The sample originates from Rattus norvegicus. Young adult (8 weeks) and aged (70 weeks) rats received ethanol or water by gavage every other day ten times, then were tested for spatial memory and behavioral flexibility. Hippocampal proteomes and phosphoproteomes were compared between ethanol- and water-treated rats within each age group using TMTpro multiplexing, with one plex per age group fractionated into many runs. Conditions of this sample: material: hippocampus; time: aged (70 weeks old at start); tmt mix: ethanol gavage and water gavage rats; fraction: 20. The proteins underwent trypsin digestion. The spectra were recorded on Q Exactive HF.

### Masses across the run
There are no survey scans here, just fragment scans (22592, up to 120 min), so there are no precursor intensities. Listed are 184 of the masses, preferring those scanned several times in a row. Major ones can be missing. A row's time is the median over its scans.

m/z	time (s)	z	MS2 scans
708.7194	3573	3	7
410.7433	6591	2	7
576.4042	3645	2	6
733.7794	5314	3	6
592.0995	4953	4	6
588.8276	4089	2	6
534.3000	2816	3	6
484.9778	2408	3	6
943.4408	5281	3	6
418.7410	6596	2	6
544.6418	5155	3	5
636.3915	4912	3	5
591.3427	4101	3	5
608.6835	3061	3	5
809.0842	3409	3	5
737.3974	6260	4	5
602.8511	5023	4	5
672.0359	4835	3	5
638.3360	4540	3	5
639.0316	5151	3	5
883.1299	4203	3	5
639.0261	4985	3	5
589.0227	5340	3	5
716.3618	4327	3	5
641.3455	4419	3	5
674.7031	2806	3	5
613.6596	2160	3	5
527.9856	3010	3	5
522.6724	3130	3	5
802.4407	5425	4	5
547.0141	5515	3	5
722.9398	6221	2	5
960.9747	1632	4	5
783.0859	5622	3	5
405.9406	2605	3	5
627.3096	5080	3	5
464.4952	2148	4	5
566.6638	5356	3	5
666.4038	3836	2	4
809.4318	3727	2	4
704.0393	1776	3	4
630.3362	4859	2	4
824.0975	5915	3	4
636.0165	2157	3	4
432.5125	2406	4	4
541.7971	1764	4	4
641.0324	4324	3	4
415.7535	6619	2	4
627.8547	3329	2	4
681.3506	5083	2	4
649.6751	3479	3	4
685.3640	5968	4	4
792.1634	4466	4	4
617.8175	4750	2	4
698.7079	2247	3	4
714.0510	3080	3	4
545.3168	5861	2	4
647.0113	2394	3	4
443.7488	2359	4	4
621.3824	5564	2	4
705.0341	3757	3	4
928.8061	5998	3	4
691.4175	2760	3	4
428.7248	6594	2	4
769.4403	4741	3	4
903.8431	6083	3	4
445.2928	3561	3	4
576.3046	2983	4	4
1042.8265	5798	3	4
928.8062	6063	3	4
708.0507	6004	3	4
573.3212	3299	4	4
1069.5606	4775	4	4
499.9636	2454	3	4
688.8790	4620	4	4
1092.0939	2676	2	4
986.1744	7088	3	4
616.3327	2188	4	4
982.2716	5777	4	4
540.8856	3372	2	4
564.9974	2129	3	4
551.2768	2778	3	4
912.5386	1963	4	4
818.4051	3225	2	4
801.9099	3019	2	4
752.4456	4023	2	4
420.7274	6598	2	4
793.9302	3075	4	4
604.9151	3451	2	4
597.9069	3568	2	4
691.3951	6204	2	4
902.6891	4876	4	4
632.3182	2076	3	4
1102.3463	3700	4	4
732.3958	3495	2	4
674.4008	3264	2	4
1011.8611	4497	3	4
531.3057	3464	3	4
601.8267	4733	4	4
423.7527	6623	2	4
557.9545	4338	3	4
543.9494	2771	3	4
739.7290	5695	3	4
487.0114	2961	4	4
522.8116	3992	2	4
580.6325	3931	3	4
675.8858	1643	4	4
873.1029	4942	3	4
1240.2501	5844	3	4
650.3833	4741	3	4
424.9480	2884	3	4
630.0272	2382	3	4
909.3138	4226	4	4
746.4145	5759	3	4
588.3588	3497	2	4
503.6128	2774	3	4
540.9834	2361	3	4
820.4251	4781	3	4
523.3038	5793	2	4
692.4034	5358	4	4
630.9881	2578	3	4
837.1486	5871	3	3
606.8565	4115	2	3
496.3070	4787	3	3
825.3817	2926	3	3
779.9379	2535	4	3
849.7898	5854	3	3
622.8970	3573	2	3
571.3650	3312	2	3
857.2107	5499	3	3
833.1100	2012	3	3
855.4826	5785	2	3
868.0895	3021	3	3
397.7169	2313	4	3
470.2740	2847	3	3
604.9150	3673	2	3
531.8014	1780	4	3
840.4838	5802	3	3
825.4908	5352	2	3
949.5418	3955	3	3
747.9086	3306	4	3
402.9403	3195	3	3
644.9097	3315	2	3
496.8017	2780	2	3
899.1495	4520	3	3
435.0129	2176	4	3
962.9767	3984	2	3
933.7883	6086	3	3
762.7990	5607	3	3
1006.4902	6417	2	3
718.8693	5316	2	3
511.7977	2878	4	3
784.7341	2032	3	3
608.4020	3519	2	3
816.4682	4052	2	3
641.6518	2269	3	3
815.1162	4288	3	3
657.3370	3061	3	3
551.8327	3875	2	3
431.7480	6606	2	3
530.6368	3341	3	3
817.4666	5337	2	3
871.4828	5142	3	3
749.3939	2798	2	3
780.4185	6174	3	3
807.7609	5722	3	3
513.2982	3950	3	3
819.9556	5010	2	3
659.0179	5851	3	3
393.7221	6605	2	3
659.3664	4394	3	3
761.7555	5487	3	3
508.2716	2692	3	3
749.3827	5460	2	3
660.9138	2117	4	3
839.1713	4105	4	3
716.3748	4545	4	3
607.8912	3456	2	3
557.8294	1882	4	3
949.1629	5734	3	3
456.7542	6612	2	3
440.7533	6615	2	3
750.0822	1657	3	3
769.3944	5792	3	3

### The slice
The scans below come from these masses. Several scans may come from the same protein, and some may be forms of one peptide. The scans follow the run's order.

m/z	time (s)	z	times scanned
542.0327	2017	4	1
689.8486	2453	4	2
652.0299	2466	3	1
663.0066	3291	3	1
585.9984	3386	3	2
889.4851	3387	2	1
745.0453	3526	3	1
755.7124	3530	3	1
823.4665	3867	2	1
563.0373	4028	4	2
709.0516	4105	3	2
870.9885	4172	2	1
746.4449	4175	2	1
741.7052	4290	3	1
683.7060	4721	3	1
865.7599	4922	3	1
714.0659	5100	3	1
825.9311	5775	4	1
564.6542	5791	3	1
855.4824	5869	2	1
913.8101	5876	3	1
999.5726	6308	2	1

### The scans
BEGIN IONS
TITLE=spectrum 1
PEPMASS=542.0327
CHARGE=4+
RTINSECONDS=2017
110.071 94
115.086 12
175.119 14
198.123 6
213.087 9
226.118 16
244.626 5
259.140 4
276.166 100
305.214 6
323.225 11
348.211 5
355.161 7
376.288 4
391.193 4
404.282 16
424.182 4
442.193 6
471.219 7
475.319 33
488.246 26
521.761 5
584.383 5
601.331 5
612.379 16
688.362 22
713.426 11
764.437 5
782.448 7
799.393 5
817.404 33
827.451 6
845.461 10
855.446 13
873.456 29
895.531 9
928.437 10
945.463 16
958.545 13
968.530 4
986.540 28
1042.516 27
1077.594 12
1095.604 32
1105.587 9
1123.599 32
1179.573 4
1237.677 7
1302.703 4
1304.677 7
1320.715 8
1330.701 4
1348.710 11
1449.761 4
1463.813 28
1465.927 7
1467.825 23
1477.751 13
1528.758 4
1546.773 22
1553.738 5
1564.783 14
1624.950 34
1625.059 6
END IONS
Peptide call: [TMTpro]-VAHTC[Carbamidomethyl]LHPQESLPDTR (confidence 0.99)
Annotation:
  110.071 imm(H)
  175.119 y1+
  198.123 PQ-CO internal
  213.087 PD internal
  226.118 PQ internal
  244.626 y4++
  259.140 y2-NH3+
  276.166 y2+
  305.214 whole tag
  348.211 b4-H2O++
  355.161 PQE internal
  376.288 a1+
  391.193 y3+
  404.282 b1+
  442.193 PQES internal
  471.219 y4-NH3+
  475.319 b2+
  488.246 y4+
  521.761 y9++
  584.383 a3+
  601.331 y5+
  612.379 b3+
  688.362 y6+
  713.426 b4+
  799.393 y7-H2O+
  817.404 y7+
  845.461 a5+
  855.446 b5-H2O+
  873.456 b5+
  928.437 y8-NH3+
  945.463 y8+
  958.545 a6+
  968.530 b6-H2O+
  986.540 b6+
  1042.516 y9+
  1095.604 a7+
  1105.587 b7-H2O+
  1123.599 b7+
  1179.573 y10+
  1320.715 a9+
  1330.701 b9-H2O+
  1348.710 b9+
  1449.761 a10+
  1477.751 b10+
  1546.773 b11-H2O+
  1553.738 y13+
  1564.783 b11+

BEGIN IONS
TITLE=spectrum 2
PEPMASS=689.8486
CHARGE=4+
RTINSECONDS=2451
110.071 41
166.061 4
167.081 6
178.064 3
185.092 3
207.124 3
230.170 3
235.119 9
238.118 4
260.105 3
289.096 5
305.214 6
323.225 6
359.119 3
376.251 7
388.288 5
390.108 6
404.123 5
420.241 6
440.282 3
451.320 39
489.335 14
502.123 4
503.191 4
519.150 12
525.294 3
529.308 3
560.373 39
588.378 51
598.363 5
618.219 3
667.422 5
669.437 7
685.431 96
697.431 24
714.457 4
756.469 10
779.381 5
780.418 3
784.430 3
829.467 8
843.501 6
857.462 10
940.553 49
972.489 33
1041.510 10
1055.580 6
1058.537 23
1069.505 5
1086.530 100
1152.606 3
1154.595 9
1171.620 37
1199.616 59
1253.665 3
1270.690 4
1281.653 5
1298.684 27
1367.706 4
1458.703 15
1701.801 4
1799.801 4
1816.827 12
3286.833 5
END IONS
Peptide call: [TMTpro]-ALAHC[Carbamidomethyl]DNIVC[Carbamidomethyl]QDDPSAPHK[TMTpro] (confidence 0.99)
Annotation:
  110.071 imm(H)
  167.081 PS-H2O internal
  185.092 PS internal
  207.124 PH-CO internal
  235.119 PH internal
  260.105 VC[Carbamidomethyl] internal
  289.096 C[Carbamidomethyl]Q internal
  305.214 whole tag
  359.119 QDD internal
  376.251 b1+
  390.108 C[Carbamidomethyl]DN internal
  404.123 C[Carbamidomethyl]QD internal
  451.320 y1+
  489.335 b2+
  503.191 C[Carbamidomethyl]DNI internal
  519.150 C[Carbamidomethyl]QDD internal
  560.373 b3+
  588.378 y2+
  667.422 y3-H2O+
  669.437 a4+
  685.431 y3+
  697.431 b4+
  756.469 y4+
  779.381 y11++
  829.467 a5+
  843.501 y5+
  857.462 b5+
  940.553 y6+
  972.489 b6+
  1055.580 y7+
  1058.537 a7+
  1069.505 b7-NH3+
  1086.530 b7+
  1152.606 y8-H2O+
  1171.620 a8+
  1199.616 b8+
  1270.690 a9+
  1281.653 b9-NH3+
  1298.684 b9+
  1458.703 b10+
  1701.801 b12+
  1799.801 b13-NH3+
  1816.827 b13+

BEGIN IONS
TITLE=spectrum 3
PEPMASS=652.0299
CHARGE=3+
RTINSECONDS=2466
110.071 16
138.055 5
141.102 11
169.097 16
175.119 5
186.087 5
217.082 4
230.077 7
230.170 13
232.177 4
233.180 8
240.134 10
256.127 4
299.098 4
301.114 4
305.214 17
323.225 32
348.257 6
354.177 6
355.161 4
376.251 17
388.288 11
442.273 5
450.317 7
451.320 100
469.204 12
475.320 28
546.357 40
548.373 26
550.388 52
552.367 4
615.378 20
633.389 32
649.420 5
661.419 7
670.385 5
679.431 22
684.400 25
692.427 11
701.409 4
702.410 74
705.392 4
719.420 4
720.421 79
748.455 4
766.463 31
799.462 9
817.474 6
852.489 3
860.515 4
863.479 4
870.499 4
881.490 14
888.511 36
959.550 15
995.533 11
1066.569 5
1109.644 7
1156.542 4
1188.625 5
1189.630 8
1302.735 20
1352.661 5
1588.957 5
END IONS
Peptide call: [TMTpro]-AVASSPAANN[Deamidated]SEVK[TMTpro] (confidence 0.98)
Annotation:
  141.102 PA-CO internal
  169.097 PA internal
  186.087 AN internal
  217.082 SE internal
  230.077 NN[Deamidated] internal
  240.134 PAA internal
  256.127 SPA internal
  301.114 ANN[Deamidated] internal
  305.214 whole tag
  348.257 a1+
  354.177 PAAN internal
  376.251 b1+
  451.320 y1+
  469.204 PAANN[Deamidated] internal
  475.320 b2+
  546.357 b3+
  550.388 y2+
  615.378 b4-H2O+
  633.389 b4+
  661.419 y3-H2O+
  679.431 y3+
  692.427 a5+
  702.410 b5-H2O+
  720.421 b5+
  748.455 y4-H2O+
  766.463 y4+
  799.462 b6-H2O+
  817.474 b6+
  860.515 a7+
  863.479 y5-H2O+
  870.499 b7-H2O+
  881.490 y5+
  888.511 b7+
  959.550 b8+
  995.533 y6+
  1066.569 y7+
  1188.625 b10+

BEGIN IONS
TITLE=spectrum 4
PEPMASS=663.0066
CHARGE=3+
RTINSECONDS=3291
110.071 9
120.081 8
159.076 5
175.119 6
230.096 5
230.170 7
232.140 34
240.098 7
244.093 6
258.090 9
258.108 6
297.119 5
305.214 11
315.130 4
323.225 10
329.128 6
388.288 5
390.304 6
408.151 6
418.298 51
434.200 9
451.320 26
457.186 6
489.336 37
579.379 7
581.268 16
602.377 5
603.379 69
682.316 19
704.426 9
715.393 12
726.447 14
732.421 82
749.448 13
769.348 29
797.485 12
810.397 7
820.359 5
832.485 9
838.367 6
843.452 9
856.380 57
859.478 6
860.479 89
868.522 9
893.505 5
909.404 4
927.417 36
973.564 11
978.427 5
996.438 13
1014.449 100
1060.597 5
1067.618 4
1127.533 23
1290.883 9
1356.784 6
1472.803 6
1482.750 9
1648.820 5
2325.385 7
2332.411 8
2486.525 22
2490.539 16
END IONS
Peptide call: [TMTpro]-IANEQISASSTFSDGR (confidence 0.99)
Annotation:
  120.081 imm(F)
  159.076 SA internal
  175.119 y1+
  232.140 y2+
  240.098 EQ-H2O internal
  244.093 NE internal
  258.108 EQ internal
  297.119 ANE-H2O internal
  305.214 whole tag
  315.130 ANE internal
  390.304 a1+
  418.298 b1+
  434.200 y4+
  489.336 b2+
  581.268 y5+
  603.379 b3+
  682.316 y6+
  704.426 a4+
  715.393 b4-NH3+
  732.421 b4+
  769.348 y7+
  832.485 a5+
  838.367 y8-H2O+
  843.452 b5-NH3+
  856.380 y8+
  860.479 b5+
  909.404 y9-H2O+
  927.417 y9+
  973.564 b6+
  996.438 y10-H2O+
  1014.449 y10+
  1060.597 b7+
  1127.533 y11+

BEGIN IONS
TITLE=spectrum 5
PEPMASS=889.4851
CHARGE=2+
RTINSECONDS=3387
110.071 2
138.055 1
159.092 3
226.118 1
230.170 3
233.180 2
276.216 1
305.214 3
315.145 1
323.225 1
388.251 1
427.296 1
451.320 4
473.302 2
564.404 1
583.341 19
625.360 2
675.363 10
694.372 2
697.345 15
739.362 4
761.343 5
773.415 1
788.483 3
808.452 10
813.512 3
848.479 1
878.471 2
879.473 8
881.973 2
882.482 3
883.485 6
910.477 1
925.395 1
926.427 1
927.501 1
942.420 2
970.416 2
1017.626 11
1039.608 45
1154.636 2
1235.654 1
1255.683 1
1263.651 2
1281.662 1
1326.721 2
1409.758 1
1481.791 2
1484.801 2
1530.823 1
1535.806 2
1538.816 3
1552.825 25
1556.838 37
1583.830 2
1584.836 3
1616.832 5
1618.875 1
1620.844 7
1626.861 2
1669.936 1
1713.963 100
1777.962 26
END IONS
Peptide call: [TMTpro]-M[Oxidation]ATDPENIIK[TMTpro] and a sodium ion in place of a proton (+21.982 Da), position not fixed by the fragments (confidence 0.40)
Annotation:
  305.214 whole tag
  451.320 y1+
  564.404 y2+
  675.363 b4-CH4SO+
  739.362 b4+
  1039.608 y6+
  1154.636 y7+
  1255.683 y8+
  1263.651 b9-CH4SO+
  1326.721 y9+
  1777.962 prec+

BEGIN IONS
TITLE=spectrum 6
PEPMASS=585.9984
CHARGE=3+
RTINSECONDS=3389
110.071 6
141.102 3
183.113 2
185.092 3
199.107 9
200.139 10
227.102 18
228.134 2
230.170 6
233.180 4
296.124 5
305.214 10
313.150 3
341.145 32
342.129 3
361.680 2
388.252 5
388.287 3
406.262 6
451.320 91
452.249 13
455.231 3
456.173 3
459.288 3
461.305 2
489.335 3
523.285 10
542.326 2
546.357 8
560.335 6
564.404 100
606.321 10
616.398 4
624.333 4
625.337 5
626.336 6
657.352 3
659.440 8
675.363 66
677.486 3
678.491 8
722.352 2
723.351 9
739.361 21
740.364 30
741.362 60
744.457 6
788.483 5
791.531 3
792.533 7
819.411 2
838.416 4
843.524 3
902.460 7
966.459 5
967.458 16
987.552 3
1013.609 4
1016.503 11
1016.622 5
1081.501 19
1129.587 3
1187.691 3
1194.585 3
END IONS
Peptide call: [TMTpro]-M[Oxidation]ATDPENIIK[TMTpro] (confidence 0.99)
Annotation:
  305.214 whole tag
  341.145 PEN internal
  342.129 DPE internal
  451.320 y1+
  452.249 b1+
  456.173 DPEN internal
  459.288 b2-CH4SO+
  523.285 b2+
  560.335 b3-CH4SO+
  564.404 y2+
  606.321 b3-H2O+
  624.333 b3+
  675.363 b4-CH4SO+
  677.486 y3+
  739.361 b4+
  791.531 y4+

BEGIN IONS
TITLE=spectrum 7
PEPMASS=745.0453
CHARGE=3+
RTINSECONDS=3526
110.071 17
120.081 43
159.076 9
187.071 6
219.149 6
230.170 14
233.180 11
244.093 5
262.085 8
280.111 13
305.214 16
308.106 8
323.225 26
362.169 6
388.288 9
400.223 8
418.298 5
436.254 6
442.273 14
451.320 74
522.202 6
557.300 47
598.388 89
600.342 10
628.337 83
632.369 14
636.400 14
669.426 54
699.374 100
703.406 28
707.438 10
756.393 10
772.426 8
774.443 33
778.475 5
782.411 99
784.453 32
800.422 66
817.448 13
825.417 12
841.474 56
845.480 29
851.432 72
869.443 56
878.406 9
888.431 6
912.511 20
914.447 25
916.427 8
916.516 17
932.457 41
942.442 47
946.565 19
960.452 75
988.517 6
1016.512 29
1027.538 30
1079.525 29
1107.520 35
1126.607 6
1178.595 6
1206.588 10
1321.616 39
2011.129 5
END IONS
Peptide call: [TMTpro]-HDAATC[Carbamidomethyl]FVDAGN[Deamidated]AFK[TMTpro] (confidence 0.99)
Annotation:
  110.071 imm(H)
  120.081 imm(F)
  159.076 DA-CO internal
  187.071 DA internal
  244.093 DAG internal
  262.085 TC[Carbamidomethyl] internal
  280.111 C[Carbamidomethyl]F-CO internal
  305.214 whole tag
  308.106 C[Carbamidomethyl]F internal
  362.169 FVD internal
  442.273 b1+
  451.320 y1+
  522.202 C[Carbamidomethyl]FVD internal
  557.300 b2+
  598.388 y2+
  600.342 a3+
  628.337 b3+
  669.426 y3+
  699.374 b4+
  772.426 a5+
  782.411 b5-H2O+
  784.453 y4+
  800.422 b5+
  841.474 y5+
  912.511 y6+
  932.457 a6+
  942.442 b6-H2O+
  960.452 b6+
  1027.538 y7+
  1079.525 a7+
  1107.520 b7+
  1126.607 y8+
  1178.595 a8+
  1206.588 b8+
  1321.616 b9+

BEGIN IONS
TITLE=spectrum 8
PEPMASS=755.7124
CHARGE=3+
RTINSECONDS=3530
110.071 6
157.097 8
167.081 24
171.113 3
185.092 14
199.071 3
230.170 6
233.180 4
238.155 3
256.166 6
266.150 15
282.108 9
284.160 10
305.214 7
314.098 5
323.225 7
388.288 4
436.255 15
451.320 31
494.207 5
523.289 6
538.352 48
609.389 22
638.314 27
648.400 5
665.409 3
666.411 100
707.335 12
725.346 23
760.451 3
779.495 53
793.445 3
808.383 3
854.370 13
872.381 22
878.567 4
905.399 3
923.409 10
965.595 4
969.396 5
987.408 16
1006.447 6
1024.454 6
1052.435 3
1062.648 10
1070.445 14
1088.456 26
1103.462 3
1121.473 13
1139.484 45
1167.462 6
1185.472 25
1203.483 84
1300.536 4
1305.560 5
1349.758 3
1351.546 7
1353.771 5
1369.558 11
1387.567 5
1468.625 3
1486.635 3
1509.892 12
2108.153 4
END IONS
Peptide call: [TMTpro]-MSDSM[Oxidation]DTDPSVLGASK[TMTpro] (confidence 0.99)
Annotation:
  157.097 PS-CO internal
  167.081 PS-H2O internal
  171.113 LG internal
  185.092 PS internal
  266.150 PSV-H2O internal
  284.160 PSV internal
  305.214 whole tag
  436.255 b1+
  451.320 y1+
  523.289 b2+
  538.352 y2+
  609.389 y3+
  638.314 b3+
  648.400 y4-H2O+
  666.411 y4+
  707.335 b4-H2O+
  725.346 b4+
  779.495 y5+
  808.383 b5-CH4SO+
  854.370 b5-H2O+
  872.381 b5+
  878.567 y6+
  923.409 b6-CH4SO+
  965.595 y7+
  969.396 b6-H2O+
  987.408 b6+
  1024.454 b7-CH4SO+
  1062.648 y8+
  1070.445 b7-H2O+
  1088.456 b7+
  1139.484 b8-CH4SO+
  1185.472 b8-H2O+
  1203.483 b8+
  1300.536 b9+
  1369.558 b10-H2O+
  1387.567 b10+
  1468.625 b11-H2O+
  1486.635 b11+

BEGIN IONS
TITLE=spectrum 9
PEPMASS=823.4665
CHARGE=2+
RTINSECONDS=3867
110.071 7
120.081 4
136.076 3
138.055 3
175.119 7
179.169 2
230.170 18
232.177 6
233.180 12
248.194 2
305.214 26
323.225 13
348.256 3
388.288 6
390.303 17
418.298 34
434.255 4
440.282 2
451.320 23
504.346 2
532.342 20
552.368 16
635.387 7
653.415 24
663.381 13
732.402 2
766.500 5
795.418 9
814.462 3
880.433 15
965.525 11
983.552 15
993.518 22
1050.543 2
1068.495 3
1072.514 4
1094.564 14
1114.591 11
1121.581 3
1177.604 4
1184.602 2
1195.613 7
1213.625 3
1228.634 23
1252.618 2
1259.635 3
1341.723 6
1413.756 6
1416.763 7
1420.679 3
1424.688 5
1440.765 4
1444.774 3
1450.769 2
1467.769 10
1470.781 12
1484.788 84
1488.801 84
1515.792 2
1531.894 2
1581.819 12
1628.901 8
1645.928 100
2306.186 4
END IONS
Peptide call: [TMTpro]-INMC[Carbamidomethyl]GLTTK[TMTpro] (confidence 0.99)
Annotation:
  305.214 whole tag
  390.303 a1+
  418.298 b1+
  451.320 y1+
  504.346 a2+
  532.342 b2+
  552.368 y2+
  635.387 a3+
  653.415 y3+
  663.381 b3+
  766.500 y4+
  814.462 prec-H2O++
  880.433 b5+
  965.525 a6+
  983.552 y6+
  993.518 b6+
  1094.564 b7+
  1114.591 y7+
  1177.604 b8-H2O+
  1195.613 b8+
  1228.634 y8+
  1645.928 prec+

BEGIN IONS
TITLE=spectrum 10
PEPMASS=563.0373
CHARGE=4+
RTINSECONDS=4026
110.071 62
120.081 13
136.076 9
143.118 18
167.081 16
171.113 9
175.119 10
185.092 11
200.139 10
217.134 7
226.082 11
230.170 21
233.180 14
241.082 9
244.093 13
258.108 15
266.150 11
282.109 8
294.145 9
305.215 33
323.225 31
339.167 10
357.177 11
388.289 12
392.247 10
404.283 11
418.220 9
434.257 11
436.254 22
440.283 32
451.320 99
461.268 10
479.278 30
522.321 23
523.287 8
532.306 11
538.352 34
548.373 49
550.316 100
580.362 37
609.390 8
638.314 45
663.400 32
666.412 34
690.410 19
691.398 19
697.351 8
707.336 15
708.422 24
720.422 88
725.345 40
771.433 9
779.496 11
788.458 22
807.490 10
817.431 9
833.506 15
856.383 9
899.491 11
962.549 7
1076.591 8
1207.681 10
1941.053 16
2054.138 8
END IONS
Compared with scan 8, the neutral mass is about 16.00 Da lighter. Shared peaks include that scan's b2+, b3+, b4+, y1+, y2+, y3+, y4+ and y5+. Shifted by that mass: that scan's b5+ to 856.383.
Peptide call: [TMTpro]-MSDSMDTDPSVLGASK[TMTpro] (confidence 0.99)
Annotation:
  305.215 whole tag
  436.254 b1+
  451.320 y1+
  523.287 b2+
  538.352 y2+
  609.390 y3+
  638.314 b3+
  666.412 y4+
  697.351 a4+
  707.336 b4-H2O+
  725.345 b4+
  779.496 y5+
  856.383 b5+

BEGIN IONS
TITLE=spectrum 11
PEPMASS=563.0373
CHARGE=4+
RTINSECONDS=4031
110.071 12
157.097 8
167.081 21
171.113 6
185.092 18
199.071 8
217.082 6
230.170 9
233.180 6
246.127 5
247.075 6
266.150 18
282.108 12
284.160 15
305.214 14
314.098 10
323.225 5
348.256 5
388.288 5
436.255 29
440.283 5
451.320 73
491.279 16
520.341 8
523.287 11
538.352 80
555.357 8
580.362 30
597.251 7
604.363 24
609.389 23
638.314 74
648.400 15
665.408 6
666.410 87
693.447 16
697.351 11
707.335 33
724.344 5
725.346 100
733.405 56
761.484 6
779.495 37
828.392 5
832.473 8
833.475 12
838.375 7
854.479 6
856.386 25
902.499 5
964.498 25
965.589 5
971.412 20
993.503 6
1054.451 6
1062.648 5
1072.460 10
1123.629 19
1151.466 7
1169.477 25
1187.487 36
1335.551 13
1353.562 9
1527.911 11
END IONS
Same precursor as scan 10 and at about the same time. Recurring here: scan 10's b3+, b4+, b5+, y1+, y2+, y3+, y4+ and y5+.
Peptide call: [TMTpro]-MSDSMDTDPSVLGASK[TMTpro] (confidence 0.99)
Annotation:
  157.097 PS-CO internal
  167.081 PS-H2O internal
  171.113 LG internal
  185.092 PS internal
  199.071 DT-H2O internal
  217.082 DT internal
  247.075 MD internal
  266.150 PSV-H2O internal
  284.160 PSV internal
  305.214 whole tag
  436.255 b1+
  451.320 y1+
  520.341 y2-H2O+
  523.287 b2+
  538.352 y2+
  609.389 y3+
  638.314 b3+
  648.400 y4-H2O+
  666.410 y4+
  697.351 a4+
  707.335 b4-H2O+
  725.346 b4+
  761.484 y5-H2O+
  779.495 y5+
  828.392 a5+
  838.375 b5-H2O+
  856.386 b5+
  965.589 y7+
  971.412 b6+
  1054.451 b7-H2O+
  1062.648 y8+
  1072.460 b7+
  1169.477 b8-H2O+
  1187.487 b8+
  1353.562 b10-H2O+

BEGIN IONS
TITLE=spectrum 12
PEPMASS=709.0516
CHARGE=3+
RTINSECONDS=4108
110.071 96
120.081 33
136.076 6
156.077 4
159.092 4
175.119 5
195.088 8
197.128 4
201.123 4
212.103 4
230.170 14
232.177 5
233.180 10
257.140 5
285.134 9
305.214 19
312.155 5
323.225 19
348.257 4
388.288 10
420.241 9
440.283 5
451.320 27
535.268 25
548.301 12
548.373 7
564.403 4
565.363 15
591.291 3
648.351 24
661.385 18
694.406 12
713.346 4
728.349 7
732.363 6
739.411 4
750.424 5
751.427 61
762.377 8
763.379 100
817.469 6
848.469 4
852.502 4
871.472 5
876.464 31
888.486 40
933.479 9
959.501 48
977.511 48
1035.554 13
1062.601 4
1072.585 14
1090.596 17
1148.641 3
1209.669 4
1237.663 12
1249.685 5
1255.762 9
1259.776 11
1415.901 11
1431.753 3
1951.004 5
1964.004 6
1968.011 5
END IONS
Peptide call: [TMTpro]-DDIDITLFHGENK[TMTpro] (confidence 0.99)
Annotation:
  110.071 imm(H)
  120.081 imm(F)
  195.088 HG internal
  257.140 FH-CO internal
  285.134 FH internal
  305.214 whole tag
  420.241 b1+
  451.320 y1+
  535.268 b2+
  565.363 y2+
  648.351 b3+
  694.406 y3+
  751.427 y4+
  763.379 b4+
  848.469 a5+
  876.464 b5+
  888.486 y5+
  959.501 b6-H2O+
  977.511 b6+
  1035.554 y6+
  1062.601 a7+
  1072.585 b7-H2O+
  1090.596 b7+
  1148.641 y7+
  1209.669 a8+
  1237.663 b8+
  1249.685 y8+
  1431.753 b10+

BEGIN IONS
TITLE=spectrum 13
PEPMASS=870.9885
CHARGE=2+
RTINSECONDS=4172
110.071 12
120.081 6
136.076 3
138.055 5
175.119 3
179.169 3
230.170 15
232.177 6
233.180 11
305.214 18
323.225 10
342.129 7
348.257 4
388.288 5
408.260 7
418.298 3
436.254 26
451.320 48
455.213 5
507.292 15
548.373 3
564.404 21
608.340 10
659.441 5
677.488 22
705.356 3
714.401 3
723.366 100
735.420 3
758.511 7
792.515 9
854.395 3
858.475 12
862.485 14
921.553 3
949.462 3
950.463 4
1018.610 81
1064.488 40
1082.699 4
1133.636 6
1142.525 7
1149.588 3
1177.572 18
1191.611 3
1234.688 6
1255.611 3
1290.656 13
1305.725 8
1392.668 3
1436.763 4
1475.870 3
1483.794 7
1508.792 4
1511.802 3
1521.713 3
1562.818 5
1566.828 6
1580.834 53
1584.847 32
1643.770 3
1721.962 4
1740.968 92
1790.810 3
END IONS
Compared with scan 6, the neutral mass is about 15.01 Da lighter. Recurring here: scan 6's y1+, y2+ and y3+.
Peptide call: [TMTpro]-MATDPEN[Deamidated]IIK[TMTpro] (confidence 0.99)
Annotation:
  305.214 whole tag
  342.129 DPE internal
  408.260 a1+
  436.254 b1+
  451.320 y1+
  455.213 PEN[Deamidated]I internal
  507.292 b2+
  564.404 y2+
  608.340 b3+
  677.488 y3+
  705.356 b4-H2O+
  723.366 b4+
  792.515 y4+
  921.553 y5+
  949.462 b6+
  1018.610 y6+
  1064.488 b7+
  1133.636 y7+
  1177.572 b8+
  1234.688 y8+
  1290.656 b9+
  1305.725 y9+
  1740.968 prec+

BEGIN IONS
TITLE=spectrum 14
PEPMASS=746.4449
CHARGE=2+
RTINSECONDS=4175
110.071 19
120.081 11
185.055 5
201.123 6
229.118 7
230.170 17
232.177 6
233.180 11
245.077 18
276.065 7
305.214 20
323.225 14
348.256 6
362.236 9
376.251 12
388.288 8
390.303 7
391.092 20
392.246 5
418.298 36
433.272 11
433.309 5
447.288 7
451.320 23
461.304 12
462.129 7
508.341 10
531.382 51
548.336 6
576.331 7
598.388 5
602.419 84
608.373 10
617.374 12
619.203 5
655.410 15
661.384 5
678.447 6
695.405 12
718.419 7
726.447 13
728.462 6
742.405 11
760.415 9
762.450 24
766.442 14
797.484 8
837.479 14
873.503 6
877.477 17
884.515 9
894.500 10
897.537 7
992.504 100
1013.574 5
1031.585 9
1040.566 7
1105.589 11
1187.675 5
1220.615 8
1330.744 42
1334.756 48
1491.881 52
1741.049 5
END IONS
Peptide call: [TMTpro]-GVFSAAGFK[TMTpro] (confidence 0.99)
Annotation:
  120.081 imm(F)
  305.214 whole tag
  362.236 b1+
  433.309 a2+
  451.320 y1+
  461.304 b2+
  598.388 y2+
  608.373 b3+
  655.410 y3+
  695.405 b4+
  726.447 y4+
  766.442 b5+
  797.484 y5+
  837.479 b6+
  884.515 y6+
  894.500 b7+
  1013.574 y7-H2O+
  1031.585 y7+
  1491.881 prec+

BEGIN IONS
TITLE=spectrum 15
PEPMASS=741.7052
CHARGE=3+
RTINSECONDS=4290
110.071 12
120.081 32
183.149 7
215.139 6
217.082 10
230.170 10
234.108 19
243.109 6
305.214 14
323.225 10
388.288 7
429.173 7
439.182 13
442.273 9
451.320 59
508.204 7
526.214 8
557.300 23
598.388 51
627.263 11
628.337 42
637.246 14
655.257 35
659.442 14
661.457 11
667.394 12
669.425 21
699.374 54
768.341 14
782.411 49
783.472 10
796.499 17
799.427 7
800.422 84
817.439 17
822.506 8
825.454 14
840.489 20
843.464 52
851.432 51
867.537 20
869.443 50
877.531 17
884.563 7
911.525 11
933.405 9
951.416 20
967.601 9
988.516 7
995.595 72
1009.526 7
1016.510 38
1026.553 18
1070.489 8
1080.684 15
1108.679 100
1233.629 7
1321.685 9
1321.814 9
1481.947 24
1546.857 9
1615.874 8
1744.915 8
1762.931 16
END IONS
Compared with scan 7, the neutral mass is about 10.02 Da lighter. Recurring here: that scan's b1+, b2+, b3+, b4+, b5+, y1+, y2+ and y3+.
Peptide call: [TMTpro]-HDAATC[Trioxidation]FVDAGNAFK[TMTpro] (confidence 0.90)
Annotation:
  110.071 imm(H)
  120.081 imm(F)
  243.109 AGN internal
  305.214 whole tag
  442.273 b1+
  451.320 y1+
  557.300 b2+
  598.388 y2+
  628.337 b3+
  669.425 y3+
  699.374 b4+
  782.411 b5-H2O+
  783.472 y4+
  800.422 b5+
  840.489 y5+
  911.525 y6+
  933.405 b6-H2O+
  951.416 b6+
  1009.526 y7-NH3+
  1026.553 y7+

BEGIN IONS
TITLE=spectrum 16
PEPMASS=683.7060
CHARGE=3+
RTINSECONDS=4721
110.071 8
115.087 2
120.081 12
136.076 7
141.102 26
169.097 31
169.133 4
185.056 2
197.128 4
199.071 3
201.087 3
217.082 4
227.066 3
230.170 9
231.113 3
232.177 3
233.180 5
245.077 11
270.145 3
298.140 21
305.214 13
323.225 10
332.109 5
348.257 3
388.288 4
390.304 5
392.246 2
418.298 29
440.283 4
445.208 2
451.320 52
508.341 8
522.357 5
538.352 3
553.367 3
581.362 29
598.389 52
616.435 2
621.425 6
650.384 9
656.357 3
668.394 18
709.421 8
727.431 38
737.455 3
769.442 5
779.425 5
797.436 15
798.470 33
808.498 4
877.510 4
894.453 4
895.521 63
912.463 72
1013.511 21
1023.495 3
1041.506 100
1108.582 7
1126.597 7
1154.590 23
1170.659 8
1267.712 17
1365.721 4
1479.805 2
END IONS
Peptide call: [TMTpro]-LYSEDELPAEFK[TMTpro] (confidence 0.99)
Annotation:
  120.081 imm(F)
  136.076 imm(Y)
  141.102 PA-CO internal
  169.097 PA internal
  199.071 SE-H2O internal
  201.087 AE internal
  217.082 SE internal
  227.066 ED-H2O internal
  245.077 ED internal
  298.140 PAE internal
  305.214 whole tag
  332.109 SED internal
  390.304 a1+
  418.298 b1+
  445.208 PAEF internal
  451.320 y1+
  553.367 a2+
  581.362 b2+
  598.389 y2+
  650.384 b3-H2O+
  668.394 b3+
  709.421 y3-H2O+
  727.431 y3+
  769.442 a4+
  779.425 b4-H2O+
  797.436 b4+
  798.470 y4+
  877.510 y5-H2O+
  894.453 b5-H2O+
  895.521 y5+
  912.463 b5+
  1013.511 a6+
  1023.495 b6-H2O+
  1041.506 b6+
  1126.597 a7+
  1154.590 b7+

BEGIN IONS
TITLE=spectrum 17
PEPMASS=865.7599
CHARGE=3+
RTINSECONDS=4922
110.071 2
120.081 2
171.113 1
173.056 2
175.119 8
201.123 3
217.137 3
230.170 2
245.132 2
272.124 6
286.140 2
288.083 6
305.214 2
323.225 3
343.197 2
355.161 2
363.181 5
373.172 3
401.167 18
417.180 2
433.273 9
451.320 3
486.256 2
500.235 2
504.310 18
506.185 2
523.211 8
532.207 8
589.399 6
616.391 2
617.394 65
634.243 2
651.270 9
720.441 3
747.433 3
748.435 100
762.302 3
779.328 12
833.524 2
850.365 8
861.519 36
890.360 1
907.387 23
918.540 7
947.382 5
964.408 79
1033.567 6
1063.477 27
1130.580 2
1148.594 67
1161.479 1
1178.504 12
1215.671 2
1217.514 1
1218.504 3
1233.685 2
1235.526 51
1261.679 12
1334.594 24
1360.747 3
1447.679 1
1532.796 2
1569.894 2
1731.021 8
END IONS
Peptide call: no peptide assigned

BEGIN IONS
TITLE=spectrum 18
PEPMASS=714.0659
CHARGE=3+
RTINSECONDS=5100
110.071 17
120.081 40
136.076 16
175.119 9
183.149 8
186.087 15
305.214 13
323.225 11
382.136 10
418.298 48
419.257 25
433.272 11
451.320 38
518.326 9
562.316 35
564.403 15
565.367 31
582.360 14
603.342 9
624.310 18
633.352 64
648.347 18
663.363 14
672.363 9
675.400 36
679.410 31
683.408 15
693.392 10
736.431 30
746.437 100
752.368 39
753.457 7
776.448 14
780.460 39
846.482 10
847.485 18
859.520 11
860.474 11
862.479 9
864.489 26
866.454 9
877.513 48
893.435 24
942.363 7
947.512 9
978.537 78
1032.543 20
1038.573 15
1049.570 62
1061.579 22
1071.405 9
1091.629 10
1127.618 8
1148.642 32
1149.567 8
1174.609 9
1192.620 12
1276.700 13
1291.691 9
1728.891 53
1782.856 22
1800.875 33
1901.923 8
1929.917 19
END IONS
Peptide call: [TMTpro]-LFNGQQGIIIQNFSTR (confidence 0.99)
Annotation:
  120.081 imm(F)
  175.119 y1+
  305.214 whole tag
  418.298 b1+
  565.367 b2+
  624.310 y5+
  679.410 b3+
  736.431 b4+
  752.368 y6+
  846.482 b5-H2O+
  864.489 b5+
  978.537 y8+
  1032.543 b7-NH3+
  1049.570 b7+
  1091.629 y9+
  1148.642 y10+
  1276.700 y11+

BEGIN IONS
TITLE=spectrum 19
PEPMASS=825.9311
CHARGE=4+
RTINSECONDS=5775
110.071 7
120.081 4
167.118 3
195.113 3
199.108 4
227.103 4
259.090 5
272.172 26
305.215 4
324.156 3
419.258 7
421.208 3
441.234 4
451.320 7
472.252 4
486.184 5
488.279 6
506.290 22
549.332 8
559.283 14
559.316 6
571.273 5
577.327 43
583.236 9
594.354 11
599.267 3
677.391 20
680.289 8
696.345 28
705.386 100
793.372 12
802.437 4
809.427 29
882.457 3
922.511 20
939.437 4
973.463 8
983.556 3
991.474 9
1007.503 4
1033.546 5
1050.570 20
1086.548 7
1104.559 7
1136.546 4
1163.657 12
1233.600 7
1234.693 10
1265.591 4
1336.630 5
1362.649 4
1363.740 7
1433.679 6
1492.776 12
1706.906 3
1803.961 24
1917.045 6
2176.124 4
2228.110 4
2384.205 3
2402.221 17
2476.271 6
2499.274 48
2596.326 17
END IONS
Peptide call: [TMTpro]-NSAQPPPESGDLPTIEEALQIIHSAEPR (confidence 0.99)
Annotation:
  110.071 imm(H)
  167.118 PP-CO internal
  195.113 PP internal
  199.108 PT internal
  227.103 PE internal
  272.172 y2+
  305.215 whole tag
  324.156 PPE internal
  419.258 b1+
  421.208 PPPE internal
  441.234 PTIE internal
  472.252 y4+
  486.184 PESGD internal
  488.279 b2-H2O+
  506.290 b2+
  549.332 a3+
  559.283 y5+
  559.316 b3-H2O+
  577.327 b3+
  583.236 PPESGD internal
  599.267 PESGDL internal
  677.391 a4+
  696.345 y6+
  705.386 b4+
  802.437 b5+
  809.427 y7+
  882.457 b6-NH3+
  922.511 y8+
  1033.546 y9-NH3+
  1050.570 y9+
  1163.657 y10+
  1234.693 y11+
  1363.740 y12+
  1492.776 y13+
  1706.906 y15+
  1803.961 y16+
  1917.045 y17+
  2176.124 y20+
  2384.205 y22-H2O+
  2402.221 y22+
  2499.274 y23+
  2596.326 y24+

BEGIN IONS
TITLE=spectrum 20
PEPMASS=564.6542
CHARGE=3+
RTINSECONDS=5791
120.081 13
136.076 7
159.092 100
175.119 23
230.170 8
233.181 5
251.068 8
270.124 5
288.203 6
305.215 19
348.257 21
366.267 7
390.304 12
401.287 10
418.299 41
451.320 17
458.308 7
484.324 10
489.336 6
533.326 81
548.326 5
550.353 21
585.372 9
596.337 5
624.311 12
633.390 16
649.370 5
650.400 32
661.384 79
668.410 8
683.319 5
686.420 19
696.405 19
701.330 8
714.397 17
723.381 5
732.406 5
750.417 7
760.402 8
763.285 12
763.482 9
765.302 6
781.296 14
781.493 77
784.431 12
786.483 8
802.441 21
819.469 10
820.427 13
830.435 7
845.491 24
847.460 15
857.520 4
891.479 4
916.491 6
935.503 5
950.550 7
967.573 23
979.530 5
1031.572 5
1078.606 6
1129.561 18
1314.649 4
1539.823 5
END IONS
Peptide call: [TMTpro]-LDQWLT[Dehydrated]TM[Oxidation]LLR (confidence 0.85)
Annotation:
  159.092 imm(W)
  175.119 y1+
  288.203 y2+
  305.215 whole tag
  390.304 a1+
  401.287 y3+
  418.299 b1+
  484.324 y4-CH4SO+
  533.326 b2+
  548.326 y4+
  585.372 y5-CH4SO+
  633.390 a3+
  649.370 y5+
  661.384 b3+
  668.410 y6-CH4SO+
  714.397 y6-H2O+
  732.406 y6+
  781.493 y7-CH4SO+
  819.469 a4+
  830.435 b4-NH3+
  845.491 y7+
  847.460 b4+
  967.573 y8-CH4SO+
  1031.572 y8+

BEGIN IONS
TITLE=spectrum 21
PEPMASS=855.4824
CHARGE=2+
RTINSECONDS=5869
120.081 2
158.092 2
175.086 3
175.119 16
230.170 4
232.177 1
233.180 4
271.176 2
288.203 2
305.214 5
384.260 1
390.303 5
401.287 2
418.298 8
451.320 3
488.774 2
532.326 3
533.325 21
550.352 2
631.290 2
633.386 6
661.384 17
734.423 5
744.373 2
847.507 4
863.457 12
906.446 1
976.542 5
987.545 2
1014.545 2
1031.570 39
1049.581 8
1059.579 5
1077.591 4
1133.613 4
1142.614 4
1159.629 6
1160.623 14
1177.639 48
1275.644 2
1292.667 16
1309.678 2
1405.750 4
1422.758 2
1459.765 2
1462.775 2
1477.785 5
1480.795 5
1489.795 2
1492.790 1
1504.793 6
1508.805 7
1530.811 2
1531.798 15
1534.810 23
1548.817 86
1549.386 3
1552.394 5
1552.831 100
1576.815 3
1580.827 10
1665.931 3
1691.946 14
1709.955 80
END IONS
Against scan 20, this peptide measures about 18.01 Da heavier. Shared peaks include that scan's b1+, b2+, b3+, y1+, y2+ and y3+. Moved by the same mass: that scan's y8+ to 1049.581.
Peptide call: [TMTpro]-LDQW[Oxidation]LTTMLLR (confidence 0.99)
Annotation:
  158.092 y1-NH3+
  175.119 y1+
  271.176 y2-NH3+
  288.203 y2+
  305.214 whole tag
  384.260 y3-NH3+
  390.303 a1+
  401.287 y3+
  418.298 b1+
  532.326 y4+
  533.325 b2+
  661.384 b3+
  734.423 y6+
  847.507 y7+
  863.457 b4+
  976.542 b5+
  1031.570 y8-H2O+
  1049.581 y8+
  1059.579 b6-H2O+
  1077.591 b6+
  1159.629 y9-H2O+
  1160.623 b7-H2O+
  1177.639 y9+
  1275.644 y10-NH3+
  1292.667 y10+
  1309.678 b8+
  1422.758 b9+
  1709.955 prec+

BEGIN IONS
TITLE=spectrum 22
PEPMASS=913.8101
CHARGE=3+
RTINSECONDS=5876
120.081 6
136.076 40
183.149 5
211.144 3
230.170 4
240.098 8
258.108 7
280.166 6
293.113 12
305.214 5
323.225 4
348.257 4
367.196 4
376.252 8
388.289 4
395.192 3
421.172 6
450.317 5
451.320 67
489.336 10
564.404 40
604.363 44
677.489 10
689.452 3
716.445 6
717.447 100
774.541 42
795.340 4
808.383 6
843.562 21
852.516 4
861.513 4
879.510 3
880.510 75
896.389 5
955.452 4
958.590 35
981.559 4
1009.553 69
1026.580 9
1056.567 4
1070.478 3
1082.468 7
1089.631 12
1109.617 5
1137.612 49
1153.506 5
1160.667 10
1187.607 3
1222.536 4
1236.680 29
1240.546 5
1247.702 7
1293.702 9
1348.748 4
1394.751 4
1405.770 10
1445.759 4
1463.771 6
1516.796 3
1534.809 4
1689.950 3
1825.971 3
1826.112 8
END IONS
Peptide call: [TMTpro]-AIDIYEQVGTSAMDS[Phospho]PLLK[TMTpro] (confidence 0.99)
Annotation:
  136.076 imm(Y)
  183.149 PL-CO internal
  211.144 PL internal
  240.098 EQ-H2O internal
  258.108 EQ internal
  293.113 YE internal
  305.214 whole tag
  348.257 a1+
  376.252 b1+
  421.172 YEQ internal
  451.320 y1+
  489.336 b2+
  564.404 y2+
  604.363 b3+
  677.489 y3+
  689.452 a4+
  717.447 b4+
  774.541 y4+
  843.562 y5-H3PO4+
  852.516 a5+
  880.510 b5+
  958.590 y6-H3PO4+
  981.559 a6+
  1009.553 b6+
  1056.567 y6+
  1089.631 y7-H3PO4+
  1109.617 a7+
  1137.612 b7+
  1160.667 y8-H3PO4+
  1187.607 y7+
  1236.680 b8+
  1247.702 y9-H3PO4+
  1293.702 b9+
  1348.748 y10-H3PO4+
  1394.751 b10+
  1405.770 y11-H3PO4+
  1463.771 b11-H2O+
  1534.809 b12-H2O+

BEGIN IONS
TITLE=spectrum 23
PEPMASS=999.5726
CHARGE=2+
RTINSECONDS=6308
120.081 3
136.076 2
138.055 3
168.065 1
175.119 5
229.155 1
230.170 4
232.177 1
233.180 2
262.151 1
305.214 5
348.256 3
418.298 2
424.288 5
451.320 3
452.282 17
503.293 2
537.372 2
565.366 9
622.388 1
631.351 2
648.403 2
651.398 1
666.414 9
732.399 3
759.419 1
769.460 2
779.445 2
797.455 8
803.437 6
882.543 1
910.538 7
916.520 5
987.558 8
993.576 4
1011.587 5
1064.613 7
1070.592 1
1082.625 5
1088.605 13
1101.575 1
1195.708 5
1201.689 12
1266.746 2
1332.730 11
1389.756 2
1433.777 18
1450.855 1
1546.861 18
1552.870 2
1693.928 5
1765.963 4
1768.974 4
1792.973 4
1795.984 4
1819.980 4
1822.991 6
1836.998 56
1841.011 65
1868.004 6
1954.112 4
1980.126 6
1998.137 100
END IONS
Peptide call: [TMTpro]-FLTMLTAIATQGAISR (confidence 0.99)
Annotation:
  120.081 imm(F)
  175.119 y1+
  262.151 y2+
  305.214 whole tag
  424.288 a1+
  452.282 b1+
  503.293 y5+
  537.372 a2+
  565.366 b2+
  631.351 y6+
  648.403 b3-H2O+
  666.414 b3+
  732.399 y7+
  769.460 a4+
  779.445 b4-H2O+
  797.455 b4+
  803.437 y8+
  882.543 a5+
  910.538 b5+
  916.520 y9+
  987.558 y10+
  993.576 b6-H2O+
  1011.587 b6+
  1064.613 b7-H2O+
  1070.592 y11-H2O+
  1082.625 b7+
  1088.605 y11+
  1195.708 b8+
  1201.689 y12+
  1266.746 b9+
  1332.730 y13+
  1433.777 y14+
  1546.861 y15+
  1552.870 b12+
  1998.137 prec+

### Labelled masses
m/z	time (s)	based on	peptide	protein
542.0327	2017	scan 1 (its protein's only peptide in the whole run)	[TMTpro]-VAHTC[Carbamidomethyl]LHPQESLPDTR	Ccnt1 (rests on one peptide)
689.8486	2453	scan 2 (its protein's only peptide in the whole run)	[TMTpro]-ALAHC[Carbamidomethyl]DNIVC[Carbamidomethyl]QDDPSAPHK[TMTpro]	Cspg5 (rests on one peptide)
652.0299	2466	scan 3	[TMTpro]-AVASSPAANN[Deamidated]SEVK[TMTpro]	Camsap3
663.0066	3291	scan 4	[TMTpro]-IANEQISASSTFSDGR	Nrp2
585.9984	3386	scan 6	[TMTpro]-M[Oxidation]ATDPENIIK[TMTpro]	Syp
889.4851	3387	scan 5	[TMTpro]-M[Oxidation]ATDPENIIK[TMTpro] + a sodium ion in place of a proton (+21.982 Da) (site open) (only a guess)	Syp, if the peptide is right
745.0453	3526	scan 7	[TMTpro]-HDAATC[Carbamidomethyl]FVDAGN[Deamidated]AFK[TMTpro]	Napa
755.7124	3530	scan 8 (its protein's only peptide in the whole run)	[TMTpro]-MSDSM[Oxidation]DTDPSVLGASK[TMTpro]	Rab3b (rests on one peptide)
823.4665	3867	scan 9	[TMTpro]-INMC[Carbamidomethyl]GLTTK[TMTpro]	Got1
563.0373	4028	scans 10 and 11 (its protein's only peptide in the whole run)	[TMTpro]-MSDSMDTDPSVLGASK[TMTpro]	Rab3b (rests on one peptide)
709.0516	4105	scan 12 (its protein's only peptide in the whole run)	[TMTpro]-DDIDITLFHGENK[TMTpro]	Plxnc1 (rests on one peptide)
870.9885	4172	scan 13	[TMTpro]-MATDPEN[Deamidated]IIK[TMTpro]	Syp
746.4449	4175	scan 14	[TMTpro]-GVFSAAGFK[TMTpro]	Got1
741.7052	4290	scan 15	[TMTpro]-HDAATC[Trioxidation]FVDAGNAFK[TMTpro]	Napa
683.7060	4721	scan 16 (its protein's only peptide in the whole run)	[TMTpro]-LYSEDELPAEFK[TMTpro]	RCG39041, isoform CRA_b (A6JY07) (rests on one peptide)
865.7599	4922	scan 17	no label	-
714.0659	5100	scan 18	[TMTpro]-LFNGQQGIIIQNFSTR	Negr1
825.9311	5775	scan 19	[TMTpro]-NSAQPPPESGDLPTIEEALQIIHSAEPR	Camsap3
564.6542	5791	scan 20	[TMTpro]-LDQWLT[Dehydrated]TM[Oxidation]LLR	Napa (or a close relative)
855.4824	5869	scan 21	[TMTpro]-LDQW[Oxidation]LTTMLLR	Napa (or a close relative)
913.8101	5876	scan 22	[TMTpro]-AIDIYEQVGTSAMDS[Phospho]PLLK[TMTpro]	Napa
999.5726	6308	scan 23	[TMTpro]-FLTMLTAIATQGAISR	Nrp2

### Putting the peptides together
- Scans 3 and 19: 2 peptides of Calmodulin regulated spectrin-associated protein family, member 3 (Camsap3, A0A8I6AHT4). These scans cover residues 475-502 and 580-593 of its 1281 residues.
- Scans 4 and 23: 2 peptides of Neuropilin-2 (Nrp2, O35276). These scans cover residues 288-303 and 335-350 of its 925 residues.
- Scans 7, 15, 20, 21 and 22: 3 peptides of Alpha-soluble NSF attachment protein (Napa, P54921). These scans cover residues 79-93, 181-199 and 272-282 of its 295 residues. 1 of the peptides could also come from a close relative.
- Scans 9 and 14: 2 peptides of Aspartate aminotransferase, cytoplasmic (Got1, P13221). These scans cover residues 146-154 and 388-396 of its 413 residues.